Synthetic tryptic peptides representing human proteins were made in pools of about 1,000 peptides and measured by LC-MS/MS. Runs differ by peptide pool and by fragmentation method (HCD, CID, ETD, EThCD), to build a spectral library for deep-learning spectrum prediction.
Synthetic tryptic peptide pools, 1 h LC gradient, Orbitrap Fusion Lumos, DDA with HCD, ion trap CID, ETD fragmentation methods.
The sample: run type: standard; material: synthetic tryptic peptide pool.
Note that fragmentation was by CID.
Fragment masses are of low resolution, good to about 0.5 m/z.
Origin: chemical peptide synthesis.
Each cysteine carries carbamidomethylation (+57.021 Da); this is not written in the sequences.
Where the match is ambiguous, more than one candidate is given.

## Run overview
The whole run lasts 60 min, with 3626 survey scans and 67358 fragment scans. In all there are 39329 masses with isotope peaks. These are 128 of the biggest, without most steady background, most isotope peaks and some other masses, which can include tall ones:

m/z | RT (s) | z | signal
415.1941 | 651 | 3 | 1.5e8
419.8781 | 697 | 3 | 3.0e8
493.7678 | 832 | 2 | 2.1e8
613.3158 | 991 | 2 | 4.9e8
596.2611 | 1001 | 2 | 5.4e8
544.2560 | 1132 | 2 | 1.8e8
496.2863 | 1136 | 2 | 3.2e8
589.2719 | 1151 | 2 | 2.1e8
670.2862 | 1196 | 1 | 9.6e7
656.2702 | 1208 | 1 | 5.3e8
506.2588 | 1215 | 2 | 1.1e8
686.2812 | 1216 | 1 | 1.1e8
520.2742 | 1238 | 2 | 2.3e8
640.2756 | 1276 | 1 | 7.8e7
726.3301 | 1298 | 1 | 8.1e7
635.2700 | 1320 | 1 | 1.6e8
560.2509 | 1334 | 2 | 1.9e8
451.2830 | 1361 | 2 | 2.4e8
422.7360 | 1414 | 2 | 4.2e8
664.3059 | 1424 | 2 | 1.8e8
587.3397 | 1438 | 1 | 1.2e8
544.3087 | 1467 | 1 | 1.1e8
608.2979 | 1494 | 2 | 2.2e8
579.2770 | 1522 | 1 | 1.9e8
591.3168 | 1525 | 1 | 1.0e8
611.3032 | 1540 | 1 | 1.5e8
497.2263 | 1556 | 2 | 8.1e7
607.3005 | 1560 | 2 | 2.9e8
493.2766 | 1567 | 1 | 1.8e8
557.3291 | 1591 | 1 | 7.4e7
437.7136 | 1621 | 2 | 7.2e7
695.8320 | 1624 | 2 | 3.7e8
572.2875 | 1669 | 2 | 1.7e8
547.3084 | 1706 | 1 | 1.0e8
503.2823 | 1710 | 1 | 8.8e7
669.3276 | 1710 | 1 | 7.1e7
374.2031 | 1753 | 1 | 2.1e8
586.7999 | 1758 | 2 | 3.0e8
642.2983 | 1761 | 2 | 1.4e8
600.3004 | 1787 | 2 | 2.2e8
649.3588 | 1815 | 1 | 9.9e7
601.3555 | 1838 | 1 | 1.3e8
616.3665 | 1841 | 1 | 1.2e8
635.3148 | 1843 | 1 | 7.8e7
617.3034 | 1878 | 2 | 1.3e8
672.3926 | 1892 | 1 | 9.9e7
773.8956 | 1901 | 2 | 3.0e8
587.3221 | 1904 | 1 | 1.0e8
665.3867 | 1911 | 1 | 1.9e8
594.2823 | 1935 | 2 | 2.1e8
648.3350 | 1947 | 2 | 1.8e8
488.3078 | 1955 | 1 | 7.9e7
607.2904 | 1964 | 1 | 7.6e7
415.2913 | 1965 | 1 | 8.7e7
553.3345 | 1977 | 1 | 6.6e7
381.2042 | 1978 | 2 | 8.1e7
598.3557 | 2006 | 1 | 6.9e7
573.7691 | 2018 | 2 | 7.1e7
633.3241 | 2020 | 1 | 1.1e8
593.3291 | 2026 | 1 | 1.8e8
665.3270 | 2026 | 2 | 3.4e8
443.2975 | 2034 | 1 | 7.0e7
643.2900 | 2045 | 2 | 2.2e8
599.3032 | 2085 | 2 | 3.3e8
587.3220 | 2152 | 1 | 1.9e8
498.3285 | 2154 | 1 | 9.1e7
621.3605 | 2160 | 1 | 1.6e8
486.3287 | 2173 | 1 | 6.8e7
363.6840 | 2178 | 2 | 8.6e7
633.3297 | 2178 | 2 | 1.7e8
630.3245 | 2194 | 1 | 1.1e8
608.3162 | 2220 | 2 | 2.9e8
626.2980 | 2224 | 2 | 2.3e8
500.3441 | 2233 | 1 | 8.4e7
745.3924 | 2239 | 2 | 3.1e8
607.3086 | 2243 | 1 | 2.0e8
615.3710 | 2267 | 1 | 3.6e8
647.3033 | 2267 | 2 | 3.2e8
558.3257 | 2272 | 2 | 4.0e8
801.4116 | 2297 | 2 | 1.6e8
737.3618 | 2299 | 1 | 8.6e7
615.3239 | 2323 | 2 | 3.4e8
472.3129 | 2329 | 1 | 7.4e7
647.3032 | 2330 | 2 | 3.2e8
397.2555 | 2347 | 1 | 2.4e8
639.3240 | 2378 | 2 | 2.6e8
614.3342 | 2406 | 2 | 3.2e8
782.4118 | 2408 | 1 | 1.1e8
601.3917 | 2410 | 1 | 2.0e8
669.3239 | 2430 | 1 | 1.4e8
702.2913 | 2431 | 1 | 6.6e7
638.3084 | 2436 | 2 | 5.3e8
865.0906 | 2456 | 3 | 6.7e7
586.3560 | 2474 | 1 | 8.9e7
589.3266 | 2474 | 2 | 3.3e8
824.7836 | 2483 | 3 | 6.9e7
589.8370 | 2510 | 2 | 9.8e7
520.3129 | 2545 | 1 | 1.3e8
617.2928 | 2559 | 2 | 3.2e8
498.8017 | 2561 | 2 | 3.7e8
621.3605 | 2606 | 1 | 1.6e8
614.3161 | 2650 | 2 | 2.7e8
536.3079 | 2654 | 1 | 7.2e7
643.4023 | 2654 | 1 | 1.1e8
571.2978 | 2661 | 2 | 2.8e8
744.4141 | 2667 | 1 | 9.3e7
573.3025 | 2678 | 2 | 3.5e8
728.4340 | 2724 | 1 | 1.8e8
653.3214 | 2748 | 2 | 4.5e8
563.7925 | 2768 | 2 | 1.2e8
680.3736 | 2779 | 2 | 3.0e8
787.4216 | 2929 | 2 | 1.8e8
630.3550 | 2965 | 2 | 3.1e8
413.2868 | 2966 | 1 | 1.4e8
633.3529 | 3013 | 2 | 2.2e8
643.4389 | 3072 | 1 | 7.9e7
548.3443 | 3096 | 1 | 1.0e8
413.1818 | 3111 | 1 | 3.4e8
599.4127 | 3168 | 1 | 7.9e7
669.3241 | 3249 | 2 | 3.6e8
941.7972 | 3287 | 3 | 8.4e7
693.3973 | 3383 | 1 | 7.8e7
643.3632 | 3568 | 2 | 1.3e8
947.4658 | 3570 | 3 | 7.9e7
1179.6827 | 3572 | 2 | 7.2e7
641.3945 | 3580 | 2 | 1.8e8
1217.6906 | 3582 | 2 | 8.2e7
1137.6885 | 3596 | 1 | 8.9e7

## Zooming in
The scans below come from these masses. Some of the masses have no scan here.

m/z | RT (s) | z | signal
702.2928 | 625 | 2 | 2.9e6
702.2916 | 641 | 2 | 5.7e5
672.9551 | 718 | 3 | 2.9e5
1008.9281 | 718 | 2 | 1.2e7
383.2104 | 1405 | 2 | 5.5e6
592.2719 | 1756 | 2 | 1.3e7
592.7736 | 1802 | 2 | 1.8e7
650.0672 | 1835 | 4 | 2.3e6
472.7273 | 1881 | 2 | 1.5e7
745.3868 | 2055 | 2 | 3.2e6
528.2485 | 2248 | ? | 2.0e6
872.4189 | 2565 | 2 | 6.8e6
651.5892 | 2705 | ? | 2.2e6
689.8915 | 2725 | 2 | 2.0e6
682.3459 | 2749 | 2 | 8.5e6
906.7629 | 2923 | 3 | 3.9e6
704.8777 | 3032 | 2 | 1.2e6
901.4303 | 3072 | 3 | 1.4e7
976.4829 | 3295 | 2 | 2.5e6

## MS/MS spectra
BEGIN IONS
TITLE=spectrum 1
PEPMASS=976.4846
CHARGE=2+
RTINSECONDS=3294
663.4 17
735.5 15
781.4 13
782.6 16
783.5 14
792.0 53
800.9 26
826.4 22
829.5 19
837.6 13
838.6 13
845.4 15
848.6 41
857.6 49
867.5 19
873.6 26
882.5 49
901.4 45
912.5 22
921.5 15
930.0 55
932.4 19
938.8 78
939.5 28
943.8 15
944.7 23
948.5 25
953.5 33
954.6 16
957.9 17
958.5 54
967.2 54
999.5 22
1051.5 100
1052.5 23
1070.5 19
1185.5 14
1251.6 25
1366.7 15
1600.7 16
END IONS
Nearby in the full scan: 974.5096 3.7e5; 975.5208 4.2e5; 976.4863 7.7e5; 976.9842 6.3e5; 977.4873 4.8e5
Assigned peaks:
901.4 y8
867.5 b9
1051.5 b11 +AI
1251.6 b13 +SL
1366.7 b14 +D
1600.7 b16 +SF
800.9 b16²⁺
857.6 b17²⁺ +L
967.2 p-H2O²⁺
1052.5 b11+i
Proposed peptides:
1) ALGTAAHNMAISLDSFLYG 90%

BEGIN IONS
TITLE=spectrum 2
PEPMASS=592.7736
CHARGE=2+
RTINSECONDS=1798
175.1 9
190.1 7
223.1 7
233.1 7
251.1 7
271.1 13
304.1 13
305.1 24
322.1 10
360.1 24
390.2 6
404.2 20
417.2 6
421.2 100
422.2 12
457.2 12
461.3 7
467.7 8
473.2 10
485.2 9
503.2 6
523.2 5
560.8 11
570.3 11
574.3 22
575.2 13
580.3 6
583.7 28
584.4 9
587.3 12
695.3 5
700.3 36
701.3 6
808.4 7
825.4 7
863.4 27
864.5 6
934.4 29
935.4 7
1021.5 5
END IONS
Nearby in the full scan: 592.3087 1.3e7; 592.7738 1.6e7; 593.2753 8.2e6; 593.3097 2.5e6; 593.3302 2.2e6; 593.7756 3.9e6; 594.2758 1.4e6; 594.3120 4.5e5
Assigned peaks:
223.1 y2 +M(ox)G
360.1 y3 +H
473.2 y4 +I
587.3 y5 +N
700.3 y6 +L
863.4 y7 +Y
934.4 y8 +A
467.7 y8²⁺
1021.5 y9 +S
251.1 b2 +YS
322.1 b3 +A
485.2 b4 +Y
825.4 b7 +LNI
233.1 b2-H2O
304.1 b3-H2O
305.1 b3-NH3
580.3 b5-H2O
695.3 b6-NH3
808.4 b7-NH3
457.2 a4
570.3 a5 or y5-NH3
583.7 p-H2O²⁺
701.3 y6+i
864.5 y7+i
935.4 y8+i
Proposed peptides:
1) YSAYLNIHM(ox)G 99%

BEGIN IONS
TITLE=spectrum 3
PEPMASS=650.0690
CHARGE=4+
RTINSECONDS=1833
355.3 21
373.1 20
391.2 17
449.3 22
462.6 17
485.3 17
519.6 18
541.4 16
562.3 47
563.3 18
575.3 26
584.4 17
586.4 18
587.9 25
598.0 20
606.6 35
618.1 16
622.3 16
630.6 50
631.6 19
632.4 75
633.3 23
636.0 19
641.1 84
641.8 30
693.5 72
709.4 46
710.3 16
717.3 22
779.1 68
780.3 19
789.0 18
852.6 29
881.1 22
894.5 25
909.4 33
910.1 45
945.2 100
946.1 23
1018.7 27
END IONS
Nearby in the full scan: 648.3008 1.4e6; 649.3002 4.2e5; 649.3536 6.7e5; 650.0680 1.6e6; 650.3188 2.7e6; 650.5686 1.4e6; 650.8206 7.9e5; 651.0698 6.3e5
Assigned peaks:
449.3 y4
562.3 y5 +I
709.4 y6 +F
355.3 y6²⁺
894.5 y9 +GGA
910.1 y16²⁺
779.1 b13²⁺
881.1 b15²⁺ +FG
587.9 b15³⁺
909.4 b16²⁺ +G
606.6 b16³⁺
945.2 b17²⁺ +A
630.6 b17³⁺
1018.7 b18²⁺ +F
717.3 b19³⁺ +I
789.0 b21³⁺ +QS
852.6 b14²⁺ or y15-H2O²⁺
563.3 y5+i
710.3 y6+i
Proposed peptides:
1) IIHTGEKPYNCNEFGGAFIQSSK 90%

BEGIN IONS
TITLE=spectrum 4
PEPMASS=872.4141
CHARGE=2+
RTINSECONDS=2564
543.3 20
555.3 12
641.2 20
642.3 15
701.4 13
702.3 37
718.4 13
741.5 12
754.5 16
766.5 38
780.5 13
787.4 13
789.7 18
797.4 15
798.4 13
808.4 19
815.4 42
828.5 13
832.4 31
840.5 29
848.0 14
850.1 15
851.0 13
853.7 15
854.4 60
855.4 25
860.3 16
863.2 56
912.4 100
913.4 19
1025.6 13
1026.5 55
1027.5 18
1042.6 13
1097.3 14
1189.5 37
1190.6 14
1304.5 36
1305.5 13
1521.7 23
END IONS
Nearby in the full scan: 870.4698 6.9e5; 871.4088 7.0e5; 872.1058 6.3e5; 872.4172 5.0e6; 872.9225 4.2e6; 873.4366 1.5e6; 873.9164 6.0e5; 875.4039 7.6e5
Assigned peaks:
702.3 y7
815.4 y8 +L
912.4 y9 +P
1026.5 y10 +N
1189.5 y11 +Y
1304.5 y12 +D
766.5 y14²⁺ +NL
555.3 b5
718.4 b6 +Y
832.4 b7 +N
1042.6 b9 +PL
1521.7 b14
797.4 y8-H2O
701.4 b6-NH3
1025.6 b9-NH3
863.2 p-H2O²⁺
913.4 y9+i
1027.5 y10+i
1190.6 y11+i
1305.5 y12+i
Proposed peptides:
1) VLNLDYNPLGDHVAGM(ox) 90%

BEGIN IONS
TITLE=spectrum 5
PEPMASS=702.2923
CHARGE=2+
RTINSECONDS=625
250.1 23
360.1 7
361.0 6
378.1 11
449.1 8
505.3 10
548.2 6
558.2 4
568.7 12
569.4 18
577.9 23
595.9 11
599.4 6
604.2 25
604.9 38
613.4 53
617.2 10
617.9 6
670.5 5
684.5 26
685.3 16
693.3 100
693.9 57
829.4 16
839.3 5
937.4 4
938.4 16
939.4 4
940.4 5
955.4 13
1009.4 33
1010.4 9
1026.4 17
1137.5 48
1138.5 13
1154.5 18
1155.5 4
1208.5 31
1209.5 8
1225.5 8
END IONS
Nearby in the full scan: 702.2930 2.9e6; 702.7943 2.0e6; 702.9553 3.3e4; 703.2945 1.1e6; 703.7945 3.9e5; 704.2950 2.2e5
Assigned peaks:
250.1 y2 +AC
378.1 y3 +Q
449.1 y4 +A
548.2 y5 +V
685.3 y6 +H
829.4 y8 +GS
955.4 b9
1026.4 b10 +A
1154.5 b11 +Q
577.9 b11²⁺
1225.5 b12 +A
613.4 b12²⁺
360.1 y3-H2O
940.4 y9-NH3
558.2 b5-NH3
839.3 b8-NH3
937.4 b9-H2O
938.4 b9-NH3
1009.4 b10-NH3
1137.5 b11-NH3
1208.5 b12-NH3
604.2 a6 or b12-H2O²⁺
693.3 p-H2O²⁺
1010.4 b10-NH3+i
1138.5 b11-NH3+i
1155.5 b11+i
1209.5 b12-NH3+i
Proposed peptides:
1) QGTCQGSHVAQAC 99%

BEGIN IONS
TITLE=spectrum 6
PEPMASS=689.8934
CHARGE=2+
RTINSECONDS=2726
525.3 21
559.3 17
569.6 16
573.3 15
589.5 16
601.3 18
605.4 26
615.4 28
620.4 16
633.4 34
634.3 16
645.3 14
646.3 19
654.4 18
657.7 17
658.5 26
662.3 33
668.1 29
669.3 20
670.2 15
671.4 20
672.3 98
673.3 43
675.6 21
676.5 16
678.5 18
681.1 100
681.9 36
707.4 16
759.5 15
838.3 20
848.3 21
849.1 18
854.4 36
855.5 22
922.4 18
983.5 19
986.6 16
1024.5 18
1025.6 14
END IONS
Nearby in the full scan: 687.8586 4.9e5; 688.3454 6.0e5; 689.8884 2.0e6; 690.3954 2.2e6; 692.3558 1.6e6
Assigned peaks:
620.4 y6
707.4 y7 +S
854.4 y8 +F
1024.5 y10 +GI
569.6 y11²⁺ +L
525.3 b6
672.3 b7 +F
759.5 b8 +S
986.6 b11 +GGI
654.4 b7-H2O or y13²⁺
681.1 p-H2O²⁺
681.9 p-NH3²⁺
673.3 b7+i
1025.6 y10+i
Proposed peptides:
1) AVALGIFSGGIVM(ox)K 99%

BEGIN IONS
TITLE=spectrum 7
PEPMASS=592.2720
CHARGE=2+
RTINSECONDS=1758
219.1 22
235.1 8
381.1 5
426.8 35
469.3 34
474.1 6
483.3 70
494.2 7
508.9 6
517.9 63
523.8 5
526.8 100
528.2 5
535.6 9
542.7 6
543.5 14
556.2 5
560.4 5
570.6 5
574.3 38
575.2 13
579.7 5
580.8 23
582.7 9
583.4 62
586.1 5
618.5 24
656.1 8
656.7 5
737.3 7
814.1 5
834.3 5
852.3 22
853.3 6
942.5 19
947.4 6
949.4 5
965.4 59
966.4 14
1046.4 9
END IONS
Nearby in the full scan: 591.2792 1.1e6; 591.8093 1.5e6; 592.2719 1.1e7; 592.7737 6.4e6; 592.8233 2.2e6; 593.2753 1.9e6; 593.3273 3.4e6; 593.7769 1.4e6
Assigned peaks:
219.1 y2 +SL
949.4 y8
1046.4 y9 +P
523.8 y9²⁺
235.1 b2 +HP
574.3 b5 +SHD
737.3 b6 +Y
852.3 b7 +D
426.8 b7²⁺
965.4 b8 +I
483.3 b8²⁺
526.8 b9²⁺ +S
556.2 b5-H2O
834.3 b7-H2O
947.4 b8-H2O
583.4 p-H2O²⁺
575.2 b5+i
853.3 b7+i
966.4 b8+i
Proposed peptides:
1) HPSHDYDISL 99%

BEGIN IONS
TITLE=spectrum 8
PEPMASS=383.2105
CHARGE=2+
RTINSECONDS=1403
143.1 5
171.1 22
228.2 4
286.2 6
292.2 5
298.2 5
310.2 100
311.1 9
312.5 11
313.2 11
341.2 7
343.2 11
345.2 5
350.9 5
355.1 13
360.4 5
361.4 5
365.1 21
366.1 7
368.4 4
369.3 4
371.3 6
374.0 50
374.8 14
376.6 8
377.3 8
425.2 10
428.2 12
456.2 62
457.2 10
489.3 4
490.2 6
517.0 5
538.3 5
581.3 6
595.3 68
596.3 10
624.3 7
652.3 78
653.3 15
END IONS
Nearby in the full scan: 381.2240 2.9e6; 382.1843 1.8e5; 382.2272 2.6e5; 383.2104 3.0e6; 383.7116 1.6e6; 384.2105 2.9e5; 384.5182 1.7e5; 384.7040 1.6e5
Assigned peaks:
310.2 y2 +YK
425.2 y3 +D
538.3 y4 +I
595.3 y5 +G
298.2 y5²⁺
652.3 y6 +G
171.1 b2 +LG
228.2 b3 +G
341.2 b4 +I
456.2 b5 +D
292.2 y2-H2O
143.1 a2
313.2 a4
428.2 a5
374.0 p-H2O²⁺
457.2 b5+i
596.3 y5+i
653.3 y6+i
Proposed peptides:
1) LGGIDYK 99%

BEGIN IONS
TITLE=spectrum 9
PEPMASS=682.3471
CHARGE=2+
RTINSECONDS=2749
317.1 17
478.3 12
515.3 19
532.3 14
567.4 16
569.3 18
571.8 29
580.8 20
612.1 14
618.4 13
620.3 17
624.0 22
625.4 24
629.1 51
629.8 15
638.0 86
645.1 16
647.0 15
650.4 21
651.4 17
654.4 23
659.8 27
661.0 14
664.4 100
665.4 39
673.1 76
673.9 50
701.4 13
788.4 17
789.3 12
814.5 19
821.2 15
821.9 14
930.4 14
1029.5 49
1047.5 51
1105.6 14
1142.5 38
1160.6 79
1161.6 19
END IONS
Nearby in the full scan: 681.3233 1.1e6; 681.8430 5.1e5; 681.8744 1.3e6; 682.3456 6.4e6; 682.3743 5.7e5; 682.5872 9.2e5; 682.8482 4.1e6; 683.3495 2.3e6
Assigned peaks:
317.1 y3 +LNA
701.4 y6 +REV
814.5 y7 +L
1105.6 y10 +SGF
1047.5 b9
1160.6 b10 +L
580.8 b10²⁺
638.0 b11²⁺ +N
532.3 b5-H2O
930.4 b8-H2O
1029.5 b9-H2O
1142.5 b10-H2O
673.1 p-H2O²⁺
1161.6 b10+i
Proposed peptides:
1) EESGFLREVLNA 99%

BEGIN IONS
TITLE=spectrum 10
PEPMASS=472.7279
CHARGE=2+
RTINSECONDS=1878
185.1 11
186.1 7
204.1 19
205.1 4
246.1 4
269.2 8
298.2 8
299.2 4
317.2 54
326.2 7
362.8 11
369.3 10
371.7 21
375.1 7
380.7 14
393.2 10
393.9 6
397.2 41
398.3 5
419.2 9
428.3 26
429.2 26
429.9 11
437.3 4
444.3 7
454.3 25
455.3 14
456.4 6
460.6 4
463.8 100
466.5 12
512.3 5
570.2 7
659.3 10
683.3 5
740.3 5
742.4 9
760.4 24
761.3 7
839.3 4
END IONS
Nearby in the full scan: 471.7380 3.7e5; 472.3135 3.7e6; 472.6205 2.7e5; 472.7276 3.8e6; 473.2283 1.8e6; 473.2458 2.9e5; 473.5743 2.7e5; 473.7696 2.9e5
Assigned peaks:
375.1 y4
512.3 y5 +H
659.3 y6 +F
760.4 y7 +T
380.7 y7²⁺
429.2 y8²⁺ +P
185.1 b2 +SP
570.2 b5 +TFH
683.3 b6 +L
740.3 b7 +G
428.3 b8²⁺ +D
742.4 y7-H2O
371.7 y7-H2O²⁺
839.3 y8-H2O
463.8 p-H2O²⁺
761.3 y7+i
Proposed peptides:
1) SPTFHLGDA 99%

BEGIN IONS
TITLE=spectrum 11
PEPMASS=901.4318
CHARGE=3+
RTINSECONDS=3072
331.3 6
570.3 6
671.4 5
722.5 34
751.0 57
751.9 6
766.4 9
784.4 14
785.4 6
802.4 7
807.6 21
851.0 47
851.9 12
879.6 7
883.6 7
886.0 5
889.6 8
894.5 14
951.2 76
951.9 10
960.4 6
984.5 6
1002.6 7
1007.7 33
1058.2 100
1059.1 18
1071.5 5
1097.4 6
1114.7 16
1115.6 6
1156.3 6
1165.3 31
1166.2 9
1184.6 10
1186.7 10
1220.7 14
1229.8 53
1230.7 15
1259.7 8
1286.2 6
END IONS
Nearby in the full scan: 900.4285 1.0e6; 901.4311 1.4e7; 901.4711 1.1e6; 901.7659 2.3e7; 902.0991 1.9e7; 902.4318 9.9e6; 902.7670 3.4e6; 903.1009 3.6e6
Assigned peaks:
331.3 y3 +PSK
960.4 y10
1097.4 y11 +H
722.5 y13²⁺ +CW
751.0 y14²⁺ +G
807.6 y15²⁺ +L
851.0 y16²⁺ +S
894.5 y17²⁺ +S
951.2 y18²⁺ +I
1007.7 y19²⁺ +L
1058.2 y20²⁺ +T
1114.7 y21²⁺ +L
1165.3 y22²⁺ +T
1229.8 y23²⁺ +E
1286.2 y24²⁺ +L
802.4 b7
1002.6 b9 +IS
1259.7 b12 +SLG
1186.7 b22²⁺
1156.3 y22-H2O²⁺
1220.7 y23-H2O²⁺
570.3 b5-H2O
671.4 b6-H2O
784.4 b7-H2O
1071.5 b10-H2O
1184.6 b11-H2O
785.4 b7-H2O+i
Proposed peptides:
1) MLETLTLISSLGCWHGGEDEAAPSK 99%

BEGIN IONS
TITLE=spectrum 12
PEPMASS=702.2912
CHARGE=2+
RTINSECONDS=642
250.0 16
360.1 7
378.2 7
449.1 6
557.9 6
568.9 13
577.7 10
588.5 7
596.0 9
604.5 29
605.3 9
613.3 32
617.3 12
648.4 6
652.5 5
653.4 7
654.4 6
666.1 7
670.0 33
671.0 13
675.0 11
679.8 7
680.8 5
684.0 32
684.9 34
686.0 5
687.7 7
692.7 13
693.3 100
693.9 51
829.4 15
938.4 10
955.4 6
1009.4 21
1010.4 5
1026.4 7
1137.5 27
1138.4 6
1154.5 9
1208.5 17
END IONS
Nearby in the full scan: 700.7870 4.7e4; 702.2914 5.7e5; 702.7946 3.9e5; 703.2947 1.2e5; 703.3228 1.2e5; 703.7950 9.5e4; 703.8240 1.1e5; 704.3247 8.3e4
The same precursor as scan 5 and at about the same time. Recurring here: that scan's b11, b11²⁺, b12²⁺, y2, y3, y4, y6 and y8.
Assigned peaks:
250.0 y2 +AC
378.2 y3 +Q
449.1 y4 +A
684.9 y6 +HV
829.4 y8 +GS
955.4 b9
1026.4 b10 +A
1154.5 b11 +Q
577.7 b11²⁺
613.3 b12²⁺ +A
360.1 y3-H2O
938.4 b9-NH3
1009.4 b10-NH3
1137.5 b11-NH3
1208.5 b12-NH3
693.3 p-H2O²⁺
686.0 y6+i
1010.4 b10-NH3+i
1138.4 b11-NH3+i
Proposed peptides:
1) QGTCQGSHVAQAC 99%

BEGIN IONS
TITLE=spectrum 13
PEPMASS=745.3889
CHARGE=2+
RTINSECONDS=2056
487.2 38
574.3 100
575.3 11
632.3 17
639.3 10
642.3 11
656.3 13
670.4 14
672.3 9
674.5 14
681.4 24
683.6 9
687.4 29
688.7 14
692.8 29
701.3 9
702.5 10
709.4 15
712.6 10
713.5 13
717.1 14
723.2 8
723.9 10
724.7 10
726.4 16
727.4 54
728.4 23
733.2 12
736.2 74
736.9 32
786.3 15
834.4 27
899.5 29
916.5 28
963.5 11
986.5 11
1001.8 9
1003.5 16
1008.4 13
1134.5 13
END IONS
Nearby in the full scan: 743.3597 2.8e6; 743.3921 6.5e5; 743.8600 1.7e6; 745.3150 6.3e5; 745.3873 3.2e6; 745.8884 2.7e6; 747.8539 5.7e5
Assigned peaks:
487.2 y4
574.3 y5 +S
687.4 y6 +I
834.4 y7 +F
963.5 y8 +E
1134.5 y10 +GN
632.3 y11²⁺ +E
656.3 b6
916.5 b8 +FI
1003.5 b9 +S
639.3 b6-NH3
786.3 b7-NH3
899.5 b8-NH3
986.5 b9-NH3
736.2 p-H2O²⁺
575.3 y5+i
Proposed peptides:
1) LLEGNEFISPQSR 99%

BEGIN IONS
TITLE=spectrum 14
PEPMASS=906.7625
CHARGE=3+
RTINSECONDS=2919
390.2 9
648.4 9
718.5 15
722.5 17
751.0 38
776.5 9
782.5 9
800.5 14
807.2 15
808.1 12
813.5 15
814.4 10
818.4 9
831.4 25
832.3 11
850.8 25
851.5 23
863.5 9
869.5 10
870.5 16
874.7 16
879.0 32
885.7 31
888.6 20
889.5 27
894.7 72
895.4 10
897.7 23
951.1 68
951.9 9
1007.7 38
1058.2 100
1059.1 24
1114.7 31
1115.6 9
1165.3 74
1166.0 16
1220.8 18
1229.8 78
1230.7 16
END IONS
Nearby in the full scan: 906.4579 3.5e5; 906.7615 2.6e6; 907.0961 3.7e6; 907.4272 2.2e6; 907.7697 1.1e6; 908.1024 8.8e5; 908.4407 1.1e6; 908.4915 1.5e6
Relative to scan 11, this peptide measures about 15.99 Da heavier. Recurring here: that scan's y16²⁺, y17²⁺, y18²⁺, y19²⁺, y20²⁺, y21²⁺, y22²⁺ and y23²⁺. Shifted by that mass: that scan's b7 to 818.4.
Assigned peaks:
722.5 y13²⁺
751.0 y14²⁺ +G
807.2 y15²⁺ +L
850.8 y16²⁺ +S
894.7 y17²⁺ +S
951.1 y18²⁺ +I
1007.7 y19²⁺ +L
1058.2 y20²⁺ +T
1114.7 y21²⁺ +L
1165.3 y22²⁺ +T
1229.8 y23²⁺ +E
390.2 b3 +M(ox)LE
818.4 b7
718.5 b13²⁺
1220.8 y23-H2O²⁺
800.5 b7-H2O
Proposed peptides:
1) M(ox)LETLTLISSLGCWHGGEDEAAPSK 99%

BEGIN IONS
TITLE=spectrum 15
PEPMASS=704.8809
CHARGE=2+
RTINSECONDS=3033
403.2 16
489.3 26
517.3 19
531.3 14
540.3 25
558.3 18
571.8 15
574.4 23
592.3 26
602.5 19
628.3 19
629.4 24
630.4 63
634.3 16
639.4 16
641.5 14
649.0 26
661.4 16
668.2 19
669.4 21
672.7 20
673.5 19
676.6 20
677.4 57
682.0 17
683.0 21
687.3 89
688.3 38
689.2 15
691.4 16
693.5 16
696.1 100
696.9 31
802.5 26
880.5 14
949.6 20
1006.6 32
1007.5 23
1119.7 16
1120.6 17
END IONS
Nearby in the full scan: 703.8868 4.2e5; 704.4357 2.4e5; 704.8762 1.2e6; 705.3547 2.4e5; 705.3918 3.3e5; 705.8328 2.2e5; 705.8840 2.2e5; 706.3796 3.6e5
Assigned peaks:
489.3 y4
602.5 y5 +L
802.5 y7 +SI
949.6 y8 +F
1006.6 y9 +G
1119.7 y10 +L
403.2 b3 +CEL
696.1 p-H2O²⁺
1007.5 y9+i
Proposed peptides:
1) CELGFSILTQLK 99%

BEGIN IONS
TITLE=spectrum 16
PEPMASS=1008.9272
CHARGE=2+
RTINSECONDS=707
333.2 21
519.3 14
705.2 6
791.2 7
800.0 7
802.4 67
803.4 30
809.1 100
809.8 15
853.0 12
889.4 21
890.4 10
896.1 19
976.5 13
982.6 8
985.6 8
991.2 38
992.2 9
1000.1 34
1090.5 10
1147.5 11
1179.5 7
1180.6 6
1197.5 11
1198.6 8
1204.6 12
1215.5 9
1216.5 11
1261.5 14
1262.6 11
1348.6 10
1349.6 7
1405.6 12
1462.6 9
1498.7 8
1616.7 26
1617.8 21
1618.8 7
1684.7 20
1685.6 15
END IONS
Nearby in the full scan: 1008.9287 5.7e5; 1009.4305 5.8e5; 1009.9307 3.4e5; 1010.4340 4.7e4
Assigned peaks:
333.2 y3 +TGR
519.3 y5 +AD
705.2 y7 +GE
802.4 y8 +P
889.4 y9 +S
976.5 y10 +S
1090.5 y12 +GG
1147.5 y13 +G
1204.6 y14 +G
1261.5 y15 +G
1348.6 y16 +S
1405.6 y17 +G
1462.6 y18 +G
1616.7 y20 +PG
809.1 y20²⁺
896.1 y22²⁺ +SS
1215.5 b16
1498.7 b19 +PGE
1684.7 b21 +AD
800.0 y20-H2O²⁺
1197.5 b16-H2O
1000.1 p-H2O²⁺
803.4 y8+i
890.4 y9+i
1198.6 b16-H2O+i
1262.6 y15+i
1349.6 y16+i
1617.8 y20+i
1685.6 b21+i
Proposed peptides:
1) PESSPGGGSGGGGGSSPGEADTGR 99%

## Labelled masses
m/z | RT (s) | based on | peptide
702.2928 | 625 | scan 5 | QGTCQGSHVAQAC
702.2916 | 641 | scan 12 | QGTCQGSHVAQAC
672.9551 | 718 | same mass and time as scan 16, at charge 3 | PESSPGGGSGGGGGSSPGEADTGR
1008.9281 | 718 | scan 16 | PESSPGGGSGGGGGSSPGEADTGR
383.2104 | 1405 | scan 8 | LGGIDYK
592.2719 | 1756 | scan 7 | HPSHDYDISL
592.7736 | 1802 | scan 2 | YSAYLNIHM(ox)G
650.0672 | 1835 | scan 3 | IIHTGEKPYNCNEFGGAFIQSSK
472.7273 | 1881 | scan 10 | SPTFHLGDA
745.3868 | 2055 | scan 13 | LLEGNEFISPQSR
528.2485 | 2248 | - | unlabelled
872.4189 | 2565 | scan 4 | VLNLDYNPLGDHVAGM(ox)
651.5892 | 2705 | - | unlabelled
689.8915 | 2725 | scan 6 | AVALGIFSGGIVM(ox)K
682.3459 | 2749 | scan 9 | EESGFLREVLNA
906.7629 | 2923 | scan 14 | M(ox)LETLTLISSLGCWHGGEDEAAPSK
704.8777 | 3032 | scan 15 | CELGFSILTQLK
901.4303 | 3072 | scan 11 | MLETLTLISSLGCWHGGEDEAAPSK
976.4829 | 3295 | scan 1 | ALGTAAHNMAISLDSFLYG